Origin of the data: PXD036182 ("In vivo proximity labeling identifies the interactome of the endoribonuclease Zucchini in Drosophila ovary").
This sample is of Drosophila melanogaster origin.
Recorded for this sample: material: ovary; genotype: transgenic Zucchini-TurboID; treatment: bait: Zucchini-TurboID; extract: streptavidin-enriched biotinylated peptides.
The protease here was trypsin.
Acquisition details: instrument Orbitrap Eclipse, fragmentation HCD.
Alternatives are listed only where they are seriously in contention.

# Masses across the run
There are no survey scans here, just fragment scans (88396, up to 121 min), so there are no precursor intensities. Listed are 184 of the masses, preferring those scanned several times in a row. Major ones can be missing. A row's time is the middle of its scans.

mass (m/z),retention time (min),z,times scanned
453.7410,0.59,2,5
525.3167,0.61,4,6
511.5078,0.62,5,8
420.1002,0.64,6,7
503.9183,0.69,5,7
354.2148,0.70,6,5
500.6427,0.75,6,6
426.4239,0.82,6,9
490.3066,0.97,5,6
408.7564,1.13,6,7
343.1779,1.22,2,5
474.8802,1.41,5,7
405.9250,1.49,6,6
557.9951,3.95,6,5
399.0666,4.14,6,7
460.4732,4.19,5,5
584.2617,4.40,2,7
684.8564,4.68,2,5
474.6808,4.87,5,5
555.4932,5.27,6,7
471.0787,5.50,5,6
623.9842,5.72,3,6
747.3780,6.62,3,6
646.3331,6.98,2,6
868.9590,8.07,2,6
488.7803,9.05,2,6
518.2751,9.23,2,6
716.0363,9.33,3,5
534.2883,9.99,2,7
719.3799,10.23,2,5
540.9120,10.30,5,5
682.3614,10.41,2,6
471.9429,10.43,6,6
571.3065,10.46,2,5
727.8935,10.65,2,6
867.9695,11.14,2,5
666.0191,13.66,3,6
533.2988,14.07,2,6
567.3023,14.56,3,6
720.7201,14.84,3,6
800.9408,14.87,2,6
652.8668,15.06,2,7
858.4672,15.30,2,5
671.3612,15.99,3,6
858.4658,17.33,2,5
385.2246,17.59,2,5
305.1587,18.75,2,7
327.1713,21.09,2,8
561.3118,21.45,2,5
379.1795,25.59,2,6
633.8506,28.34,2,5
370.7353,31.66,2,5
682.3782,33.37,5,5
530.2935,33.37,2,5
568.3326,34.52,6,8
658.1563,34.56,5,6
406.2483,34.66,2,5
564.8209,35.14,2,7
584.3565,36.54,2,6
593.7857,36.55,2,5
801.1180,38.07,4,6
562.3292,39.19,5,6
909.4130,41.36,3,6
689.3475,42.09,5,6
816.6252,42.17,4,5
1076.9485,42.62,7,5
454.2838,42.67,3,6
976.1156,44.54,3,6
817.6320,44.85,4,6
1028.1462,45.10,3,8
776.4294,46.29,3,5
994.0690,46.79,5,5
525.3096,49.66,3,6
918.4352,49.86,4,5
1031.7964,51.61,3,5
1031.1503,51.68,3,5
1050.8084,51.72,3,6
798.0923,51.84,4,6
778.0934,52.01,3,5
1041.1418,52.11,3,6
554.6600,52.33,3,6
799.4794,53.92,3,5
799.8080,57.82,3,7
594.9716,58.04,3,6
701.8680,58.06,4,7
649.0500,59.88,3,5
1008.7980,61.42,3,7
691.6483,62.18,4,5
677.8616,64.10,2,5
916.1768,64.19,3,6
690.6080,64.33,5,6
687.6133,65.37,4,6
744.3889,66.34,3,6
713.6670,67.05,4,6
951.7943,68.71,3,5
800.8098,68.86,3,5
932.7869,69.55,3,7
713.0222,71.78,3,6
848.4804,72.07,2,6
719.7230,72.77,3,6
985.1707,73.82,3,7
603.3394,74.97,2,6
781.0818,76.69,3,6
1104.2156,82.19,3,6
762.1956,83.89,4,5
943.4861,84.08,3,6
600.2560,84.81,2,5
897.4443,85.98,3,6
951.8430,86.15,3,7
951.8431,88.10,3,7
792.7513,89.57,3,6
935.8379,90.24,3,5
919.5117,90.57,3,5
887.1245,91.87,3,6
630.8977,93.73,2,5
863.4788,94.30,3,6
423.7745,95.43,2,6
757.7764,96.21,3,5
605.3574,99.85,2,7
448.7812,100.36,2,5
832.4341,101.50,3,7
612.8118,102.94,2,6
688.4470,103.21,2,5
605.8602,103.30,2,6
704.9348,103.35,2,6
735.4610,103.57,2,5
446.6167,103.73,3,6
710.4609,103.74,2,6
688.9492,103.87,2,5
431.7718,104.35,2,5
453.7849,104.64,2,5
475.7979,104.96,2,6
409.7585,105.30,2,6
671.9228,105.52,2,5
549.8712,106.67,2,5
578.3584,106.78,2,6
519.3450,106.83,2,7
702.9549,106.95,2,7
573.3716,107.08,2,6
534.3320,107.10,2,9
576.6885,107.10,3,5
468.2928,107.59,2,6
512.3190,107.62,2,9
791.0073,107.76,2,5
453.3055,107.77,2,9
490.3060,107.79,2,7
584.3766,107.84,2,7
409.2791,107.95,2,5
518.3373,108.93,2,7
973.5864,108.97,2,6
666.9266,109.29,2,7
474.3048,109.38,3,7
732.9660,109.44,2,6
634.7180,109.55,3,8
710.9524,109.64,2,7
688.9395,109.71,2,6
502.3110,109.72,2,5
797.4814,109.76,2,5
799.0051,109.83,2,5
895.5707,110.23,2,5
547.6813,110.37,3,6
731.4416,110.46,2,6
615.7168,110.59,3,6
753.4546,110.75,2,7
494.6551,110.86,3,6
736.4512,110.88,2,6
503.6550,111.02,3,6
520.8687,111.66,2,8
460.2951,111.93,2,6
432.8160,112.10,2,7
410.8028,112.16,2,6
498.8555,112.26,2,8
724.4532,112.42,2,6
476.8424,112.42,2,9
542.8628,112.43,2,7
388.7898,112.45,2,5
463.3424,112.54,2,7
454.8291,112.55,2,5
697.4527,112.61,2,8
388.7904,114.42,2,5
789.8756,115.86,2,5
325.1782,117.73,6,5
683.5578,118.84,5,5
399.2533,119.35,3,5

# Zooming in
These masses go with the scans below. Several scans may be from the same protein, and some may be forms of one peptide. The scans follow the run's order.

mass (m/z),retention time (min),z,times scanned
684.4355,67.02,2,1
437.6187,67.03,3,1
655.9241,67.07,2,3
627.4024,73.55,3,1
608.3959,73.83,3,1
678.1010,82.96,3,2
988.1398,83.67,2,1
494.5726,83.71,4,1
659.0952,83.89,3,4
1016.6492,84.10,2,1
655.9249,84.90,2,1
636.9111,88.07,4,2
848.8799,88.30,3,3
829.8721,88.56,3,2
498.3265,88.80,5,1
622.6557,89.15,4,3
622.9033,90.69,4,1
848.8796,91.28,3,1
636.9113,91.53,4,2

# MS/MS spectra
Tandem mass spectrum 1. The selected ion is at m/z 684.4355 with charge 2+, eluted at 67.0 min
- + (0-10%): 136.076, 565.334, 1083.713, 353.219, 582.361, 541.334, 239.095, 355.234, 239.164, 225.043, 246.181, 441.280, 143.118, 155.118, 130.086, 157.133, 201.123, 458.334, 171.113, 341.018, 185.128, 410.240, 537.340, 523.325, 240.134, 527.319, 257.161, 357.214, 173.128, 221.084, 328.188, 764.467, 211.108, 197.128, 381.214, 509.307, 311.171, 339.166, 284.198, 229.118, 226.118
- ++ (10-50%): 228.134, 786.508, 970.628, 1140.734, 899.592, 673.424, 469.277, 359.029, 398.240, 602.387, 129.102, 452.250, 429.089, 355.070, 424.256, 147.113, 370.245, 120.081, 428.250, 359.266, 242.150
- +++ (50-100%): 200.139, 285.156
Rank 1: (cam)-GLGLAIIAGSVLVK (40%); something else (60%)
Explained peaks:
ion	m/z
y1	147.113
y2	246.181
y3	359.266
y4	458.334
y6	602.387
y7	673.424
y8	786.508
y9	899.592
y10	970.628
y11	1083.713
y12	1140.734
b2	228.134
b3	285.156
b4	398.240
b5	469.277
b6	582.361
y1-H2O	129.102
y1-NH3	130.086
a2	200.139
a3	257.161
a4	370.245
a5	441.280
internal LG-CO	143.118
internal LA-CO	157.133
internal LG	171.113
internal LA	185.128
internal GLA	242.150
internal LGL	284.198
internal LGLA	355.234
internal GSVL	357.214

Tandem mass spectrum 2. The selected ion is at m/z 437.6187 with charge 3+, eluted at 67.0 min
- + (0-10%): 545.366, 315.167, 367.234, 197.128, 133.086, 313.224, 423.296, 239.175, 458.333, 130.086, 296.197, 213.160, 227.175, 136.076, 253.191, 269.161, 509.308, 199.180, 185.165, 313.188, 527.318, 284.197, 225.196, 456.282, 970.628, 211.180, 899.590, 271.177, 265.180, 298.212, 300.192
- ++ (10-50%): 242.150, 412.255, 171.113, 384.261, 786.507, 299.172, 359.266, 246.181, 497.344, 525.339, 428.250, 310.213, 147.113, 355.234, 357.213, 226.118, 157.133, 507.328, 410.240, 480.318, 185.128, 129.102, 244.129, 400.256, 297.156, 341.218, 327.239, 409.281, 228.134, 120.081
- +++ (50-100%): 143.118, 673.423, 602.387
Rank 1: GLGLAIIAGSVLVK (99%)
Explained peaks:
ion	m/z
y1	147.113
y2	246.181
y3	359.266
y4	458.333
y5	545.366
y6	602.387
y7	673.423
y8	786.507
y9	899.590
y10	970.628
b2	171.113
b3	228.134
b4	341.218
b5	412.255
b6	525.339
y1-H2O	129.102
y1-NH3	130.086
b6-H2O	507.328
a2	143.118
a4	313.224
a5	384.261
a6	497.344
internal LA-CO	157.133
internal LA	185.128
internal VL-CO	185.165
internal II-CO	199.180
internal VL	213.160
internal GSV-H2O	226.118
internal II	227.175
internal GLA	242.150
internal GSV	244.129
internal LGL	284.197
internal LAI	298.212
internal SVL	300.192
internal AGSV	315.167
internal LGLA	355.234
internal GSVL	357.213

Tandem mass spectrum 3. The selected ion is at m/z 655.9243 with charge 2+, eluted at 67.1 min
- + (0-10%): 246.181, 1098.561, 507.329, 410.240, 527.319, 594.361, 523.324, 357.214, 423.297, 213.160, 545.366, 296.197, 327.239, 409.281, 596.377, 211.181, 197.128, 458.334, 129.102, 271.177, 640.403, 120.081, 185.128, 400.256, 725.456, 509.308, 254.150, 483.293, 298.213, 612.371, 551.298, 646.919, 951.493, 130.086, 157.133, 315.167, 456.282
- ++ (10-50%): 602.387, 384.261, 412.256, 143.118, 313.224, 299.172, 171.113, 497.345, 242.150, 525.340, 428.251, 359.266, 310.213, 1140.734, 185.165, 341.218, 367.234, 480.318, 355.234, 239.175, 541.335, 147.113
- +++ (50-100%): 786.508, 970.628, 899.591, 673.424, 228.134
Same neutral mass as scan 2, in a different charge state and at about the same time. Recurring here: that scan's y3, y4, y5, y6, y7, y8, y9 and y10.
Rank 1: GLGLAIIAGSVLVK (99%)
Explained peaks:
ion	m/z
y1	147.113
y2	246.181
y3	359.266
y4	458.334
y5	545.366
y6	602.387
y7	673.424
y8	786.508
y9	899.591
y10	970.628
y12	1140.734
b2	171.113
b3	228.134
b4	341.218
b5	412.256
b6	525.340
y1-H2O	129.102
y1-NH3	130.086
b6-H2O	507.329
a2	143.118
a4	313.224
a5	384.261
a6	497.345
precursor-H2O++	646.919
internal LA-CO	157.133
internal LA	185.128
internal VL-CO	185.165
internal VL	213.160
internal GLA	242.150
internal LAI	298.213
internal AGSV	315.167
internal LGLA	355.234
internal GSVL	357.214

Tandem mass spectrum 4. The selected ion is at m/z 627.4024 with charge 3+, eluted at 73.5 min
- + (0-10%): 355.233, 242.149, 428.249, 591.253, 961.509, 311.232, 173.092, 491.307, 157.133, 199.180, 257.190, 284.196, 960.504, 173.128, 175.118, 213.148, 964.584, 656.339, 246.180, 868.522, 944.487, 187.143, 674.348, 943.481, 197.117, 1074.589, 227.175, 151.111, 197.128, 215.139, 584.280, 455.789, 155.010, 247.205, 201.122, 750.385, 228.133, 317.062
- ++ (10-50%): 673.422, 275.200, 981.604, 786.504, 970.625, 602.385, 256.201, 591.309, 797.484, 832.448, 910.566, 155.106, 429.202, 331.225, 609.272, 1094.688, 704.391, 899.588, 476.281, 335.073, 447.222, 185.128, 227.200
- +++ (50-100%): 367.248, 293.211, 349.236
Rank 1: (cam)-ALLSKGLGLAIIAGSVLVK (35%); something else (65%)
Explained peaks:
ion	m/z
y2	246.180
y6	602.385
y7	673.422
y8	786.504
y9	899.588
y10	970.625
b2	242.149
b3	355.233
b8	797.484
b9	910.566
b9++	455.789
b10	981.604
b10++	491.307
b11	1094.688
b10-NH3	964.584
internal GLG	228.133
internal LGL	284.196

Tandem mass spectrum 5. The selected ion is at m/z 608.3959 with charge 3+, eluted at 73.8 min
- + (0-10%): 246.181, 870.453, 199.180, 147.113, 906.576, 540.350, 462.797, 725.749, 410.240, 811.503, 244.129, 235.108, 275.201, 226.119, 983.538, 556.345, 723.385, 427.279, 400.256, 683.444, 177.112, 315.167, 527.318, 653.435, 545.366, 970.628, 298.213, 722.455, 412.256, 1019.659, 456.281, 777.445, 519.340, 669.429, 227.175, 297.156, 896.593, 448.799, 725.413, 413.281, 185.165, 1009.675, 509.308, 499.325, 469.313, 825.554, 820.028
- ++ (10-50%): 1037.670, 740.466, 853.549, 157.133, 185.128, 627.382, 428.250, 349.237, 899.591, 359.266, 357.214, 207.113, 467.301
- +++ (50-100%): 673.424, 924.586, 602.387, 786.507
Against scan 2, this peptide measures about 512.33 Da heavier. Recurring here: scan 2's y2, y3, y5, y6, y7, y8, y9 and y10. Moved by the same mass: that scan's b2 to 683.444 (b7 here), b3 to 740.466 (b8 here), b4 to 853.549 (b9 here), b5 to 924.586 (b10 here), b6 to 1037.670 (b11 here).
Rank 1: ALLSKGLGLAIIAGSVLVK (99%)
Explained peaks:
ion	m/z
y1	147.113
y2	246.181
y3	359.266
y5	545.366
y6	602.387
y7	673.424
y8	786.507
y9	899.591
y10	970.628
y17++	820.028
b2	185.128
b3	298.213
b7	683.444
b8	740.466
b9	853.549
b9++	427.279
b10	924.586
b10++	462.797
b11	1037.670
b11++	519.340
b8-H2O	722.455
b10-H2O	906.576
b11-H2O	1019.659
a2	157.133
a9	825.554
a10	896.593
a11	1009.675
internal LL-CO	199.180
internal GSV-H2O	226.119
internal LL	227.175
internal GSV	244.129
internal AGSV	315.167
internal GSVL	357.214

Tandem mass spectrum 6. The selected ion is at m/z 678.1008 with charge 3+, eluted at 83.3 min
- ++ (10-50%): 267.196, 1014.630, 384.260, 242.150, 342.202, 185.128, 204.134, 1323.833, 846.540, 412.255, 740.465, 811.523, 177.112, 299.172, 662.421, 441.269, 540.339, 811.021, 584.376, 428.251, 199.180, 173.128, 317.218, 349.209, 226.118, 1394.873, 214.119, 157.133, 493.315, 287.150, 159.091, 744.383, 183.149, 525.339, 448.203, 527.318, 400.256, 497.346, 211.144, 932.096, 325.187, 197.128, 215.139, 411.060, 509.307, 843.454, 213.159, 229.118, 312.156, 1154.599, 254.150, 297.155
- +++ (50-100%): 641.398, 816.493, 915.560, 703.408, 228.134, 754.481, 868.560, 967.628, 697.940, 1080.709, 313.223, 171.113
Rank 1: none found

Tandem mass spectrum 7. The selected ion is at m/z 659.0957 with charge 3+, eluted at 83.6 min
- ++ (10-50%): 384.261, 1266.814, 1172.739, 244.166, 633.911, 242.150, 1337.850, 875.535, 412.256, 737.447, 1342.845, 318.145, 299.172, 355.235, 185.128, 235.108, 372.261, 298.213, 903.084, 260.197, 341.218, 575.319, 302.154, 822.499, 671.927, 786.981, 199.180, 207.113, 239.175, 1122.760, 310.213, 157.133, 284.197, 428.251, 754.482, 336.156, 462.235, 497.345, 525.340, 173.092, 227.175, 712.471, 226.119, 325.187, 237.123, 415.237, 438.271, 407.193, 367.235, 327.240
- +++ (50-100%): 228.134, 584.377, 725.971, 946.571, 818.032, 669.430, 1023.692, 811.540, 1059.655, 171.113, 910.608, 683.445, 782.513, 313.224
Compared with scan 2, the neutral mass is about 664.43 Da heavier. Shared peaks include that scan's b2, b3, b4, b5 and b6. Shifted by that mass: scan 2's y1 to 811.540 (y7 here), y2 to 910.608 (y8 here), y3 to 1023.692 (y9 here), y4 to 1122.760 (y10 here), y6 to 1266.814 (y12 here).
Rank 1: GLGLAIIAGSVLVKVPQVLK (99%)
Explained peaks:
ion	m/z
y2	260.197
y4++	244.166
y5	584.377
y6	683.445
y7	811.540
y8	910.608
y9	1023.692
y10	1122.760
y12	1266.814
y12++	633.911
y13	1337.850
y13++	669.430
y14++	725.971
y15++	782.513
y16++	818.032
y18++	903.084
b2	171.113
b3	228.134
b4	341.218
b5	412.256
b6	525.340
a4	313.224
a5	384.261
a6	497.345
internal LA-CO	157.133
internal LA	185.128
internal II-CO	199.180
internal PQ	226.119
internal II	227.175
internal GLA	242.150
internal LGL	284.197
internal LAI	298.213
internal VPQ	325.187
internal VKV	327.240
internal LGLA	355.235
internal PQVL	438.271

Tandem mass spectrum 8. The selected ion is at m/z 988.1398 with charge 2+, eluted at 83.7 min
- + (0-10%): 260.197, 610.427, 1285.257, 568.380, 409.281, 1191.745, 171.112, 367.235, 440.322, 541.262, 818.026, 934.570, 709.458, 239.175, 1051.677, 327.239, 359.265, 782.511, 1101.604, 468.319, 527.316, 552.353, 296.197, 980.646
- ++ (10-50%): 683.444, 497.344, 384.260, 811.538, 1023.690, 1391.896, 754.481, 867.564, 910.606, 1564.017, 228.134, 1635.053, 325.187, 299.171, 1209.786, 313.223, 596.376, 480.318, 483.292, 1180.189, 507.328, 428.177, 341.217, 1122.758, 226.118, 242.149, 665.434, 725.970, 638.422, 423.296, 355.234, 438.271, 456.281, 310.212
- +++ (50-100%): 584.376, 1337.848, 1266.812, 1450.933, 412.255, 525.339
Same neutral mass as scan 7, at another charge and at about the same time. Recurring here: that scan's y8, y9, y10, y12, y13, y14++, y15++ and y16++.
Rank 1: GLGLAIIAGSVLVKVPQVLK (99%)
Explained peaks:
ion	m/z
y2	260.197
y3	359.265
y5	584.376
y6	683.444
y7	811.538
y8	910.606
y9	1023.690
y10	1122.758
y11	1209.786
y12	1266.812
y13	1337.848
y14	1450.933
y14++	725.970
y15	1564.017
y15++	782.511
y16	1635.053
y16++	818.026
b2	171.112
b3	228.134
b4	341.217
b5	412.255
b6	525.339
b7	638.422
b8	709.458
b15	1391.896
b6-H2O	507.328
b11-H2O	934.570
a4	313.223
a5	384.260
a6	497.344
a7	610.427
internal PQ	226.118
internal GLA	242.149
internal VPQ	325.187
internal VKV	327.239
internal LGLA	355.234
internal PQVL	438.271
internal VLVK	440.322

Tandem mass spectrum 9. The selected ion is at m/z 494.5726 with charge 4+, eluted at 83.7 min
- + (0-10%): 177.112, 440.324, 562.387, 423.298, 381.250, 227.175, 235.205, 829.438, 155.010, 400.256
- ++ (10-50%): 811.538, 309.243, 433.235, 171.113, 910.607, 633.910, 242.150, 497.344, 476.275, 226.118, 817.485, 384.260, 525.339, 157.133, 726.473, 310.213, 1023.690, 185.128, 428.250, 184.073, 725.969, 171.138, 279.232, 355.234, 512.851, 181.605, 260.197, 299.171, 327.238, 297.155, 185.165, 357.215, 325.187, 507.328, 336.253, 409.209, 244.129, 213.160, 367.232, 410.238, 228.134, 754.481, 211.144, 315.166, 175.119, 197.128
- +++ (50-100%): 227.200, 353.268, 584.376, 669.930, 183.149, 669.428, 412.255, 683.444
The same neutral mass as scan 8, at another charge and at about the same time. The peaks in common include that scan's b6, y2, y5, y6, y7, y8, y9 and y14++.
Rank 1: GLGLAIIAGSVLVKVPQVLK (99%)
Explained peaks:
ion	m/z
y2	260.197
y5	584.376
y6	683.444
y7	811.538
y8	910.607
y9	1023.690
y12++	633.910
y13++	669.428
y14++	725.969
b2	171.113
b3	228.134
b5	412.255
b6	525.339
b6-H2O	507.328
a5	384.260
a6	497.344
internal GSV-H2O	226.118
internal GLA	242.150
internal GSV	244.129
internal AGSV	315.166
internal VPQ	325.187
internal VKV	327.238
internal LGLA	355.234
internal GSVL	357.215
internal VLVK	440.324
y13++ isotope	669.930
y14++ isotope	726.473

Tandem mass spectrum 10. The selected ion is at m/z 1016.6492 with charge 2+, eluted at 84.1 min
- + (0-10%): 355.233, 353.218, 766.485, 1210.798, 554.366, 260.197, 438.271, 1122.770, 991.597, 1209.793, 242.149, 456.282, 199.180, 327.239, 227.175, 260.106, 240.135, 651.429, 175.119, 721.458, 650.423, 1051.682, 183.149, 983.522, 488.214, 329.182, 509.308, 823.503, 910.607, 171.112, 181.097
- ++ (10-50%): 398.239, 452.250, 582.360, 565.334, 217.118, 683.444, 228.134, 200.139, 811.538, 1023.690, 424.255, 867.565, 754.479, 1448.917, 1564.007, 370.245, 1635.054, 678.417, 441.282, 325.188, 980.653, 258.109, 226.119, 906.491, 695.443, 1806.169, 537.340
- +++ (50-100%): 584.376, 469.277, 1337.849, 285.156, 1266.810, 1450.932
Compared with scan 7, this peptide measures about 57.02 Da heavier. Recurring here: scan 7's y5, y6, y7, y8, y9, y10, y12 and y13. Moved by the same mass: scan 7's b2 to 228.134, b3 to 285.156, b4 to 398.239, b5 to 469.277, b6 to 582.360.
Rank 1: (cam)-GLGLAIIAGSVLVKVPQVLK (65%); something else (35%)
Explained peaks:
ion	m/z
y2	260.197
y5	584.376
y6	683.444
y7	811.538
y8	910.607
y9	1023.690
y10	1122.770
y11	1209.793
y12	1266.810
y13	1337.849
y14	1450.932
y15	1564.007
y16	1635.054
b2	228.134
b3	285.156
b4	398.239
b5	469.277
b6	582.360
b7	695.443
b8	766.485
b9	823.503
b15	1448.917
b11-H2O	991.597
a2	200.139
a4	370.245
a5	441.282
a6	554.366
internal LG	171.112
internal II-CO	199.180
internal PQ	226.119
internal II	227.175
internal GLA	242.149
internal VPQ	325.188
internal VKV	327.239
internal IAGS	329.182
internal LGLA	355.233
internal VPQV	424.255
internal PQVL	438.271
y11 isotope	1210.798

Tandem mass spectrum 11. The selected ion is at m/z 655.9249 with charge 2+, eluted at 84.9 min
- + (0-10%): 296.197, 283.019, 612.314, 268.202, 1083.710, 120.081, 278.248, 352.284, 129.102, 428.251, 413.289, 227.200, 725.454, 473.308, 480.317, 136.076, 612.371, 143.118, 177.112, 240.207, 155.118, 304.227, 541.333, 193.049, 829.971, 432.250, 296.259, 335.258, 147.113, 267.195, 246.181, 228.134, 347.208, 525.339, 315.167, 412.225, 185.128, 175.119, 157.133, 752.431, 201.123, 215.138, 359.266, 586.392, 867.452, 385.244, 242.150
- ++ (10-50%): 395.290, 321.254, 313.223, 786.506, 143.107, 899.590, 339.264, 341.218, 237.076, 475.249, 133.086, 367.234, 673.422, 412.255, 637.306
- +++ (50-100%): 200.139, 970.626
The same neutral mass as scan 2, at another charge, but 18 min later. The peaks in common include scan 2's b6, y1, y2, y3, y7, y8, y9 and y10.
Rank 1: GLGLAIIAGSVLVK (99%)
Explained peaks:
ion	m/z
y1	147.113
y2	246.181
y3	359.266
y7	673.422
y8	786.506
y9	899.590
y10	970.626
y11	1083.710
b3	228.134
b4	341.218
b5	412.255
b6	525.339
y1-H2O	129.102
y8-NH3++	385.244
a2	143.118
a3	200.139
a4	313.223
internal LA-CO	157.133
internal LA	185.128
internal GLA	242.150
internal AGSV	315.167

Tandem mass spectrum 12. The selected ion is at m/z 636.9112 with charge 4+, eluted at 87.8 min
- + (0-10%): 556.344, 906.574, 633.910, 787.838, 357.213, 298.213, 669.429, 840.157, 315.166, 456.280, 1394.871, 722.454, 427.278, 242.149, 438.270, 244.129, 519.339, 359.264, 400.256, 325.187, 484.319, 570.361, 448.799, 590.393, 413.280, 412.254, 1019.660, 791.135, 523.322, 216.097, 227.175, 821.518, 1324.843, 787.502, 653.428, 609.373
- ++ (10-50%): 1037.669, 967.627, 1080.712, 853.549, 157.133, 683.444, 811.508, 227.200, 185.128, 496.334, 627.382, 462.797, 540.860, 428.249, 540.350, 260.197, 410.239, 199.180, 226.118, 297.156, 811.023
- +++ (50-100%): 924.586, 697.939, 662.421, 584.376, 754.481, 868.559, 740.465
Against scan 7, this peptide measures about 569.35 Da heavier. Shared peaks include that scan's y2 and y5. Shifted by that mass: scan 7's b2 to 740.465 (b8 here).
Rank 1: ALLSKGLGLAIIAGSVLVK(cam)VPQVLK (75%); something else (25%)
Explained peaks:
ion	m/z
y2	260.197
y3	359.264
y5	584.376
y7	868.559
y8	967.627
y8++	484.319
y9	1080.712
y9++	540.860
y10++	590.393
y11++	633.910
y12++	662.421
y13	1394.871
y13++	697.939
y14++	754.481
y15++	811.023
y23+++	787.502
b2	185.128
b3	298.213
b6	570.361
b7	683.444
b8	740.465
b9	853.549
b9++	427.278
b10	924.586
b10++	462.797
b11	1037.669
b11++	519.339
b8-H2O	722.454
b10-H2O	906.574
b11-H2O	1019.660
a2	157.133
internal LL-CO	199.180
internal AGS	216.097
internal PQ	226.118
internal LL	227.175
internal GLA	242.149
internal GSV	244.129
internal AGSV	315.166
internal VPQ	325.187
internal GSVL	357.213
internal PQVL	438.270
y23+++ isotope	787.838

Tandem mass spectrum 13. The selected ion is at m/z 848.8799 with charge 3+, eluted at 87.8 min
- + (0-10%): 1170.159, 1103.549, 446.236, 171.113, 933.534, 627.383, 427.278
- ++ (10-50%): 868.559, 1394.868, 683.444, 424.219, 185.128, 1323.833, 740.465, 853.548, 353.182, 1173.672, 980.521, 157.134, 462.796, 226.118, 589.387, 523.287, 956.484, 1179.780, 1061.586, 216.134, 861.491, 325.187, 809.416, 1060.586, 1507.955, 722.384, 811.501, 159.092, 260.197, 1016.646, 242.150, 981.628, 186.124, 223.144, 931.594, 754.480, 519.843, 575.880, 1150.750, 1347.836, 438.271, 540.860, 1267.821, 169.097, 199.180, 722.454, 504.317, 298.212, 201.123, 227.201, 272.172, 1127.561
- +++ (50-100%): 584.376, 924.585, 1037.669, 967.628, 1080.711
Compared with scan 7, the neutral mass is about 569.35 Da heavier. The peaks in common include scan 7's y2 and y5. Moved by the same mass: that scan's b2 to 740.465 (b8 here).
Rank 1: ALLSKGLGLAIIAGSVLVK(cam)VPQVLK (70%); something else (30%)
Explained peaks:
ion	m/z
y2	260.197
y5	584.376
y7	868.559
y8	967.628
y9	1080.711
y9++	540.860
y10	1179.780
y12	1323.833
y13	1394.868
y14	1507.955
y14++	754.480
y20++	1016.646
b2	185.128
b3	298.212
b7	683.444
b8	740.465
b9	853.548
b9++	427.278
b10	924.585
b10++	462.796
b11	1037.669
b12	1150.750
b12++	575.880
b19++	931.594
b8-H2O	722.454
b15-H2O	1347.836
a2	157.134
internal GL	171.113
internal KG	186.124
internal LS	201.123
internal SK	216.134
internal PQ	226.118
internal GLA	242.150
internal VPQ	325.187
internal PQVL	438.271

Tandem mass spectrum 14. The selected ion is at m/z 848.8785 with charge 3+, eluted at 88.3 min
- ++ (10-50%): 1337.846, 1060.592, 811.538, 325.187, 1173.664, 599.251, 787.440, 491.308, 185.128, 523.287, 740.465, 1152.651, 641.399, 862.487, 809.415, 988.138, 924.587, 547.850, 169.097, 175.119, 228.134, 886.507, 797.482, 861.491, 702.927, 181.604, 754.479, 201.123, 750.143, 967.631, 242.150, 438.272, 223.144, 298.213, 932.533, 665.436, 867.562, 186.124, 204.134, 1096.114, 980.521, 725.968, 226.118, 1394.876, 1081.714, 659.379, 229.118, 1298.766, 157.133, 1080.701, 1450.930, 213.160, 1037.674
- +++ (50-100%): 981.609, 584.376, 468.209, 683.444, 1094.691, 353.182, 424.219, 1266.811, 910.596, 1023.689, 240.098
Relative to scan 7, this peptide measures about 569.35 Da heavier. Recurring here: that scan's y5, y6, y7, y9, y12, y13 and y14++. Shifted by that mass: that scan's b2 to 740.465 (b7 here), b3 to 797.482 (b8 here), b5 to 981.609 (b10 here), b6 to 1094.691 (b11 here).
Rank 1: ALLSK(cam)GLGLAIIAGSVLVKVPQVLK (70%); something else (30%)
Explained peaks:
ion	m/z
y5	584.376
y6	683.444
y7	811.538
y9	1023.689
y12	1266.811
y13	1337.846
y14	1450.930
y14++	725.968
y20++	988.138
y21++	1080.701
b2	185.128
b3	298.213
b7	740.465
b8	797.482
b10	981.609
b10++	491.308
b11	1094.691
b11++	547.850
b15-H2O++	702.927
a2	157.133
internal LS	201.123
internal VL	213.160
internal PQ	226.118
internal QV	228.134
internal GLA	242.150
internal VPQ	325.187
internal PQVL	438.272

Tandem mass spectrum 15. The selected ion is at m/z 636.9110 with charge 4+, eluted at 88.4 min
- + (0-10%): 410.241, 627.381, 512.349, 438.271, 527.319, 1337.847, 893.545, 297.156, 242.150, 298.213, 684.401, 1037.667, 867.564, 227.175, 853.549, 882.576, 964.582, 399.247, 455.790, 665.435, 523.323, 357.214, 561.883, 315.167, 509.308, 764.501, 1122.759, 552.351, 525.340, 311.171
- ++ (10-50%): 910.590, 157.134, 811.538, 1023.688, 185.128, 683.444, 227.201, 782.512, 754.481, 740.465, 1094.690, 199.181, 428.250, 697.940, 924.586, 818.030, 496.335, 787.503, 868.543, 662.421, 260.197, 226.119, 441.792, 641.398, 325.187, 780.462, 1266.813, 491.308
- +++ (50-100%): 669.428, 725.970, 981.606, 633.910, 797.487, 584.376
Compared with scan 7, this peptide measures about 569.35 Da heavier. The peaks in common include scan 7's y9, y10, y12, y12++, y13, y13++, y14++ and y15++. Moved by the same mass: that scan's b2 to 740.465 (b7 here), b3 to 797.487 (b8 here), b5 to 981.606 (b10 here), b6 to 1094.690 (b11 here).
Rank 1: ALLSK(cam)GLGLAIIAGSVLVKVPQVLK (70%); something else (30%)
Explained peaks:
ion	m/z
y2	260.197
y5	584.376
y6	683.444
y7	811.538
y9	1023.688
y9++	512.349
y10	1122.759
y10++	561.883
y12	1266.813
y12++	633.910
y13	1337.847
y13++	669.428
y14++	725.970
y15++	782.512
y23+++	787.503
b2	185.128
b3	298.213
b6	627.381
b7	740.465
b8	797.487
b8++	399.247
b9++	455.790
b10	981.606
b10++	491.308
b11	1094.690
b5-H2O	552.351
b8-NH3	780.462
b9-NH3	893.545
b10-NH3	964.582
a2	157.134
internal LL-CO	199.181
internal PQ	226.119
internal LL	227.175
internal GLA	242.150
internal AGSV	315.167
internal VPQ	325.187
internal GSVL	357.214
internal PQVL	438.271

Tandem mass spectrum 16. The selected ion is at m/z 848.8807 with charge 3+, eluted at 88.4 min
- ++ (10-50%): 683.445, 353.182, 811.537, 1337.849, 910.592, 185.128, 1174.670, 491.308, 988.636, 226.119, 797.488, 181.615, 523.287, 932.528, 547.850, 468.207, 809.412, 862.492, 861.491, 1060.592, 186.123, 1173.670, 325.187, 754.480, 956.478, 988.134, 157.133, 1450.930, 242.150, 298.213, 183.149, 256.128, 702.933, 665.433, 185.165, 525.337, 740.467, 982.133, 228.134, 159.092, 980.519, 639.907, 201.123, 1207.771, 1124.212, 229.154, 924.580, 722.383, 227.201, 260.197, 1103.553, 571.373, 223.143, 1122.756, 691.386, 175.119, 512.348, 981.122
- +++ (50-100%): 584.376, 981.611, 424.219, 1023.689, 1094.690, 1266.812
Compared with scan 7, this peptide measures about 569.36 Da heavier. Recurring here: scan 7's y2, y5, y6, y7, y9, y10, y12 and y13. Shifted by that mass: that scan's b2 to 740.467 (b7 here), b3 to 797.488 (b8 here), b5 to 981.611 (b10 here), b6 to 1094.690 (b11 here).
Rank 1: ALLSK(cam)GLGLAIIAGSVLVKVPQVLK (70%); something else (30%)
Explained peaks:
ion	m/z
y2	260.197
y5	584.376
y6	683.445
y7	811.537
y9	1023.689
y9++	512.348
y10	1122.756
y12	1266.812
y13	1337.849
y14	1450.930
y20++	988.134
y22++	1124.212
b2	185.128
b3	298.213
b7	740.467
b8	797.488
b10	981.611
b10++	491.308
b11	1094.690
b11++	547.850
b12	1207.771
b13++	639.907
b20++	981.122
b15-H2O++	702.933
a2	157.133
internal LS	201.123
internal PQ	226.119
internal QV	228.134
internal GLA	242.150
internal VPQ	325.187
y20++ isotope	988.636

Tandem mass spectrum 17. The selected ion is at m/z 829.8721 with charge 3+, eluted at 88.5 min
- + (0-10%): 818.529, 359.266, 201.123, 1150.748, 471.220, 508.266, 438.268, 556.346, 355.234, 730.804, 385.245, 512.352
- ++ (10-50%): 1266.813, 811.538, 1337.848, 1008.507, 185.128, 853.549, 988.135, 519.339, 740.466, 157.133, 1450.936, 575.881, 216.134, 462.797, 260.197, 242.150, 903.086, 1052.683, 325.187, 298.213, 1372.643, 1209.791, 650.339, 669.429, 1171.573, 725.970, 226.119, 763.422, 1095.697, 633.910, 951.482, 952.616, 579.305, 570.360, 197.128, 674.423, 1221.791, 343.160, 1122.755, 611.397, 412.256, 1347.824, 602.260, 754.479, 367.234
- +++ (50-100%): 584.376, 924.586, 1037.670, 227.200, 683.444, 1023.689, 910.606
Against scan 7, the neutral mass is about 512.33 Da heavier. Shared peaks include scan 7's y8, y9, y10, y12, y12++, y13, y13++ and y14++. Shifted by that mass: that scan's b2 to 683.444 (b7 here), b3 to 740.466 (b8 here), b4 to 853.549 (b9 here), b5 to 924.586 (b10 here), b6 to 1037.670 (b11 here).
Rank 1: ALLSKGLGLAIIAGSVLVKVPQVLK (99%)
Explained peaks:
ion	m/z
y2	260.197
y3	359.266
y5	584.376
y7	811.538
y8	910.606
y9	1023.689
y9++	512.352
y10	1122.755
y11	1209.791
y12	1266.813
y12++	633.910
y13	1337.848
y13++	669.429
y14	1450.936
y14++	725.970
y20++	988.135
y22++	1095.697
y22+++	730.804
b2	185.128
b3	298.213
b4	385.245
b6	570.360
b7	683.444
b8	740.466
b9	853.549
b10	924.586
b10++	462.797
b11	1037.670
b11++	519.339
b12	1150.748
b12++	575.881
b13	1221.791
b13++	611.397
b19++	903.086
b20++	952.616
b4-H2O	367.234
b15-H2O	1347.824
b15-H2O++	674.423
a2	157.133
internal VP	197.128
internal LS	201.123
internal SK	216.134
internal PQ	226.119
internal GLA	242.150
internal VPQ	325.187
internal LGLA	355.234
internal PQVL	438.268

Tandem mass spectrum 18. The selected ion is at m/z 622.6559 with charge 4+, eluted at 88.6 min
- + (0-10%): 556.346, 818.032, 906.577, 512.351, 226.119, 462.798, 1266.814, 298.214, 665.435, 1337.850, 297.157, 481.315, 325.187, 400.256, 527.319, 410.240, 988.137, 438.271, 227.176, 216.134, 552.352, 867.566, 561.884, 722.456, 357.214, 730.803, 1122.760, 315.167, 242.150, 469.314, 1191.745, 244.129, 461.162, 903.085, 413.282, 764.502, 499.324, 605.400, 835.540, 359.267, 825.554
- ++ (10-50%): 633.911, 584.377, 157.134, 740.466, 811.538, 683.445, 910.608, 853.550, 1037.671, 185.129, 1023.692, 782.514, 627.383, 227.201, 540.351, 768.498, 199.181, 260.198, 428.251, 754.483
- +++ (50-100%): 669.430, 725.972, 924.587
Same neutral mass as scan 17, in a different charge state and at about the same time. Shared peaks include scan 17's y10, y12, y12++, y13, y13++, y14++, y20++ and y22+++.
Rank 1: ALLSKGLGLAIIAGSVLVKVPQVLK (99%)
Explained peaks:
ion	m/z
y2	260.198
y3	359.267
y5	584.377
y7	811.538
y8	910.608
y9	1023.692
y9++	512.351
y10	1122.760
y10++	561.884
y11++	605.400
y12	1266.814
y12++	633.911
y13	1337.850
y13++	669.430
y14++	725.972
y15++	782.514
y16++	818.032
y20++	988.137
y22+++	730.803
y23+++	768.498
b2	185.129
b3	298.214
b7	683.445
b8	740.466
b9	853.550
b10	924.587
b10++	462.798
b11	1037.671
b19++	903.085
y4-H2O	469.314
b6-H2O	552.352
b7-H2O	665.435
b8-H2O	722.456
b9-H2O	835.540
b10-H2O	906.577
a2	157.134
a9	825.554
internal LL-CO	199.181
internal SK	216.134
internal PQ	226.119
internal LL	227.176
internal GLA	242.150
internal GSV	244.129
internal AGSV	315.167
internal VPQ	325.187
internal GSVL	357.214
internal PQVL	438.271

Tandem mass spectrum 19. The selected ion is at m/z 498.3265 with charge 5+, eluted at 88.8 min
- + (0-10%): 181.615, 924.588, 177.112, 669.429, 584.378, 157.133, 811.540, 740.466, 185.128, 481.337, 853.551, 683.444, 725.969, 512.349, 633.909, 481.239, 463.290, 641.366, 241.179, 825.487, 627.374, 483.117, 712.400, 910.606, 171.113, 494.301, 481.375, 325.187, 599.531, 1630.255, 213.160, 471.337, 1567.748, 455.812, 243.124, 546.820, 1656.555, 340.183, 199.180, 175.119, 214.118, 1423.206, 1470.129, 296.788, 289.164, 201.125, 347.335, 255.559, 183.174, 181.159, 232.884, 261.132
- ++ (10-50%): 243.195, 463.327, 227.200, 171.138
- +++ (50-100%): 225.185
Same neutral mass as scan 18, at another charge and at about the same time. Recurring here: that scan's b10, y5, y7, y8, y9++, y12++, y13++ and y14++.
Rank 1: ALLSKGLGLAIIAGSVLVKVPQVLK (99%)
Explained peaks:
ion	m/z
y5	584.378
y7	811.540
y8	910.606
y8++	455.812
y9++	512.349
y12++	633.909
y13++	669.429
y14++	725.969
b2	185.128
b7	683.444
b8	740.466
b9	853.551
b10	924.588
a2	157.133

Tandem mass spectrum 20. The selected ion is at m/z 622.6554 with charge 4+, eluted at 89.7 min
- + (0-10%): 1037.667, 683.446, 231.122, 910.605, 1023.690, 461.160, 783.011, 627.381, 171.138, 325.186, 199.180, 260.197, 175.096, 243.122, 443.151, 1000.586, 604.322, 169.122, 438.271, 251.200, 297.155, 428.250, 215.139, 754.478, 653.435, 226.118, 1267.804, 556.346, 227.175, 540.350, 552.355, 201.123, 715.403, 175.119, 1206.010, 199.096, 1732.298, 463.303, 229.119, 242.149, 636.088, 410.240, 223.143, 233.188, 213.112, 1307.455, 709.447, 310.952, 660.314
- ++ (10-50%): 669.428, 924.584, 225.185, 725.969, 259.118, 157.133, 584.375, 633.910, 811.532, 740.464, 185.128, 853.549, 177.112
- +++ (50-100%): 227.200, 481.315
The same neutral mass as scan 17, in a different charge state. Recurring here: that scan's y2, y5, y7, y8, y9, y12++, y13++ and y14++.
Rank 1: ALLSKGLGLAIIAGSVLVKVPQVLK (99%)
Explained peaks:
ion	m/z
y2	260.197
y5	584.375
y7	811.532
y8	910.605
y9	1023.690
y12++	633.910
y13++	669.428
y14++	725.969
b2	185.128
b7	683.446
b8	740.464
b9	853.549
b10	924.584
b11	1037.667
b6-H2O	552.355
a2	157.133
internal GLA	242.149
internal VPQ	325.186
internal PQVL	438.271

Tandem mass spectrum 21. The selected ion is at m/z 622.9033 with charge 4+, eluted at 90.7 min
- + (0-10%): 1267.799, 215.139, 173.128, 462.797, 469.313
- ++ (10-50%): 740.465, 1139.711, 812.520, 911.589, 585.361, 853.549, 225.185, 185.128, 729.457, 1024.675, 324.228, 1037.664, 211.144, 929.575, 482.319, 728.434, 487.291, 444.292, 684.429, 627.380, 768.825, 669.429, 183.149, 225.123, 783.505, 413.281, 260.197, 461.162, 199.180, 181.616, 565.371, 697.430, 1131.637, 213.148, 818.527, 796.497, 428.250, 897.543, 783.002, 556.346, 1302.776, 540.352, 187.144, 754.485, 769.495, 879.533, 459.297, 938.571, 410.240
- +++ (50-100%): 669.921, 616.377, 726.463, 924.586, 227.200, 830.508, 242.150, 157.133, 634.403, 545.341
Relative to scan 19, this peptide measures about 0.99 Da heavier. Recurring here: that scan's b2, b8, b9 and b10. Moved by the same mass, divided by the ion's charge: scan 19's y5 to 585.361, y7 to 812.520, y8 to 911.589, y12++ to 634.403, y13++ to 669.921.
Rank 1: ALLSKGLGLAIIAGSVLVKVPQ(deam)VLK (90%)
Explained peaks:
ion	m/z
y2	260.197
y5	585.361
y6	684.429
y7	812.520
y8	911.589
y9	1024.675
y12	1267.799
y12++	634.403
y13++	669.921
y14++	726.463
y15++	783.002
y16++	818.527
y23+++	768.825
b2	185.128
b8	740.465
b9	853.549
b10	924.586
b10++	462.797
b11	1037.664
a2	157.133
internal GLA	242.150
y15++ isotope	783.505

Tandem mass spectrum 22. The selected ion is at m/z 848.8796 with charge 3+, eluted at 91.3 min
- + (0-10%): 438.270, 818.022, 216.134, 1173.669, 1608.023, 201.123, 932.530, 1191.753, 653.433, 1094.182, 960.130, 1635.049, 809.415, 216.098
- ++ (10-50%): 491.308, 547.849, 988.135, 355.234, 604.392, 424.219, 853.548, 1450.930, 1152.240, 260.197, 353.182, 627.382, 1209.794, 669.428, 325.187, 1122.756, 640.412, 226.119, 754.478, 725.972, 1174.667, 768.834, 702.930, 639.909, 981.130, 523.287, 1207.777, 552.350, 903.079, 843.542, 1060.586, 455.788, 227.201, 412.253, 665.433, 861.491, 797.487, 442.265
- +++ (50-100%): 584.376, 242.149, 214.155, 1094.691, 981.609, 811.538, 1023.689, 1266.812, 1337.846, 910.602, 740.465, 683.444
Against scan 19, the neutral mass is about 57.02 Da heavier. Shared peaks include that scan's y5, y7, y8, y13++ and y14++. Shifted by that mass: scan 19's b2 to 242.149, b7 to 740.465, b8 to 797.487, b10 to 981.609.
Rank 1: (cam)-ALLSKGLGLAIIAGSVLVKVPQVLK (65%); something else (35%)
Explained peaks:
ion	m/z
y2	260.197
y5	584.376
y6	683.444
y7	811.538
y8	910.602
y9	1023.689
y10	1122.756
y11	1209.794
y12	1266.812
y13	1337.846
y13++	669.428
y14	1450.930
y14++	725.972
y18++	903.079
y20++	988.135
y23++	1152.240
b2	242.149
b3	355.234
b4	442.265
b6	627.382
b7	740.465
b8	797.487
b9++	455.788
b10	981.609
b10++	491.308
b11	1094.691
b11++	547.849
b12	1207.777
b12++	604.392
b13++	639.909
b20++	981.130
b5-H2O	552.350
b15-H2O++	702.930
a2	214.155
internal LS	201.123
internal AGS	216.098
internal SK	216.134
internal PQ	226.119
internal VPQ	325.187
internal PQVL	438.270
b13++ isotope	640.412

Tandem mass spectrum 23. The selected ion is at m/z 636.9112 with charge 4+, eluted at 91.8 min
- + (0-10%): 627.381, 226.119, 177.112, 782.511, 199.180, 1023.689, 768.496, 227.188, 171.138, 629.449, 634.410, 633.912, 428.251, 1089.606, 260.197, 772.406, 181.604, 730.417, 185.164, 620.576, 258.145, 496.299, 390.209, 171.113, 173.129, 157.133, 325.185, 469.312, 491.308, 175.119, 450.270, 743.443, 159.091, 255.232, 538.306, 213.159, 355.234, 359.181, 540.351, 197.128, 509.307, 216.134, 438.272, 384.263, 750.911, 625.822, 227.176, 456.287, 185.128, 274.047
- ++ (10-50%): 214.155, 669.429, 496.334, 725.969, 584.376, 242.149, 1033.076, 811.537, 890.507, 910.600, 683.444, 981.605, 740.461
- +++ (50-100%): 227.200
Relative to scan 19, this peptide measures about 57.02 Da heavier. The peaks in common include scan 19's y5, y7, y8, y12++, y13++ and y14++. Shifted by that mass: scan 19's b2 to 242.149, b7 to 740.461, b10 to 981.605.
Rank 1: (cam)-ALLSKGLGLAIIAGSVLVKVPQVLK (70%); something else (30%)
Explained peaks:
ion	m/z
y2	260.197
y5	584.376
y6	683.444
y7	811.537
y8	910.600
y9	1023.689
y12++	633.912
y13++	669.429
y14++	725.969
y15++	782.511
y23+++	768.496
b2	242.149
b3	355.234
b6	627.381
b7	740.461
b10	981.605
b10++	491.308
y4-H2O	469.312
a2	214.155
internal VPQ	325.185
internal PQVL	438.272
y12++ isotope	634.410

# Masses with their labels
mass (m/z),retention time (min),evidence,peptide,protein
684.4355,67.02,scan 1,(cam)-GLGLAIIAGSVLVK (only a guess),"CG3792, if the peptide is right"
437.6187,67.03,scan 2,GLGLAIIAGSVLVK,CG3792
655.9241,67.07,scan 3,GLGLAIIAGSVLVK,CG3792
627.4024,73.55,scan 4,(cam)-ALLSKGLGLAIIAGSVLVK (only a guess),"CG3792, if the peptide is right"
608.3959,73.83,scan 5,ALLSKGLGLAIIAGSVLVK,CG3792
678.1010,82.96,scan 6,unassigned,-
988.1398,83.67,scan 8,GLGLAIIAGSVLVKVPQVLK,CG3792
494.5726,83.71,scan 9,GLGLAIIAGSVLVKVPQVLK,CG3792
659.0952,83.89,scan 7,GLGLAIIAGSVLVKVPQVLK,CG3792
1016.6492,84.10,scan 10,(cam)-GLGLAIIAGSVLVKVPQVLK (uncertain),"CG3792, if the peptide is right"
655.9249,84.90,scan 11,GLGLAIIAGSVLVK,CG3792
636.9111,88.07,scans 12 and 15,ALLSKGLGLAIIAGSVLVK(cam)VPQVLK (uncertain),"CG3792, if the peptide is right"
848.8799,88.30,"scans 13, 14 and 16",ALLSKGLGLAIIAGSVLVK(cam)VPQVLK (uncertain),"CG3792, if the peptide is right"
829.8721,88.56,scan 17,ALLSKGLGLAIIAGSVLVKVPQVLK,CG3792
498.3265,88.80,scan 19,ALLSKGLGLAIIAGSVLVKVPQVLK,CG3792
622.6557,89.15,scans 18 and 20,ALLSKGLGLAIIAGSVLVKVPQVLK,CG3792
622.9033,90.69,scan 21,ALLSKGLGLAIIAGSVLVKVPQ(deam)VLK,CG3792
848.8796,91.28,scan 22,(cam)-ALLSKGLGLAIIAGSVLVKVPQVLK (uncertain),"CG3792, if the peptide is right"
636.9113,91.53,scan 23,(cam)-ALLSKGLGLAIIAGSVLVKVPQVLK (uncertain),"CG3792, if the peptide is right"

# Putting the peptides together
- Scans 2, 3, 5, 7, 8, 9, 11, 17, 18, 19, 20 and 21: 4 peptides of Mannose-P-dolichol utilization defect 1 protein homolog (CG3792, Q9VMW8). These scans cover residues 35-59 of its 252 residues. Scans 1, 4, 10, 12, 13, 14, 15, 16, 22 and 23 may belong here too.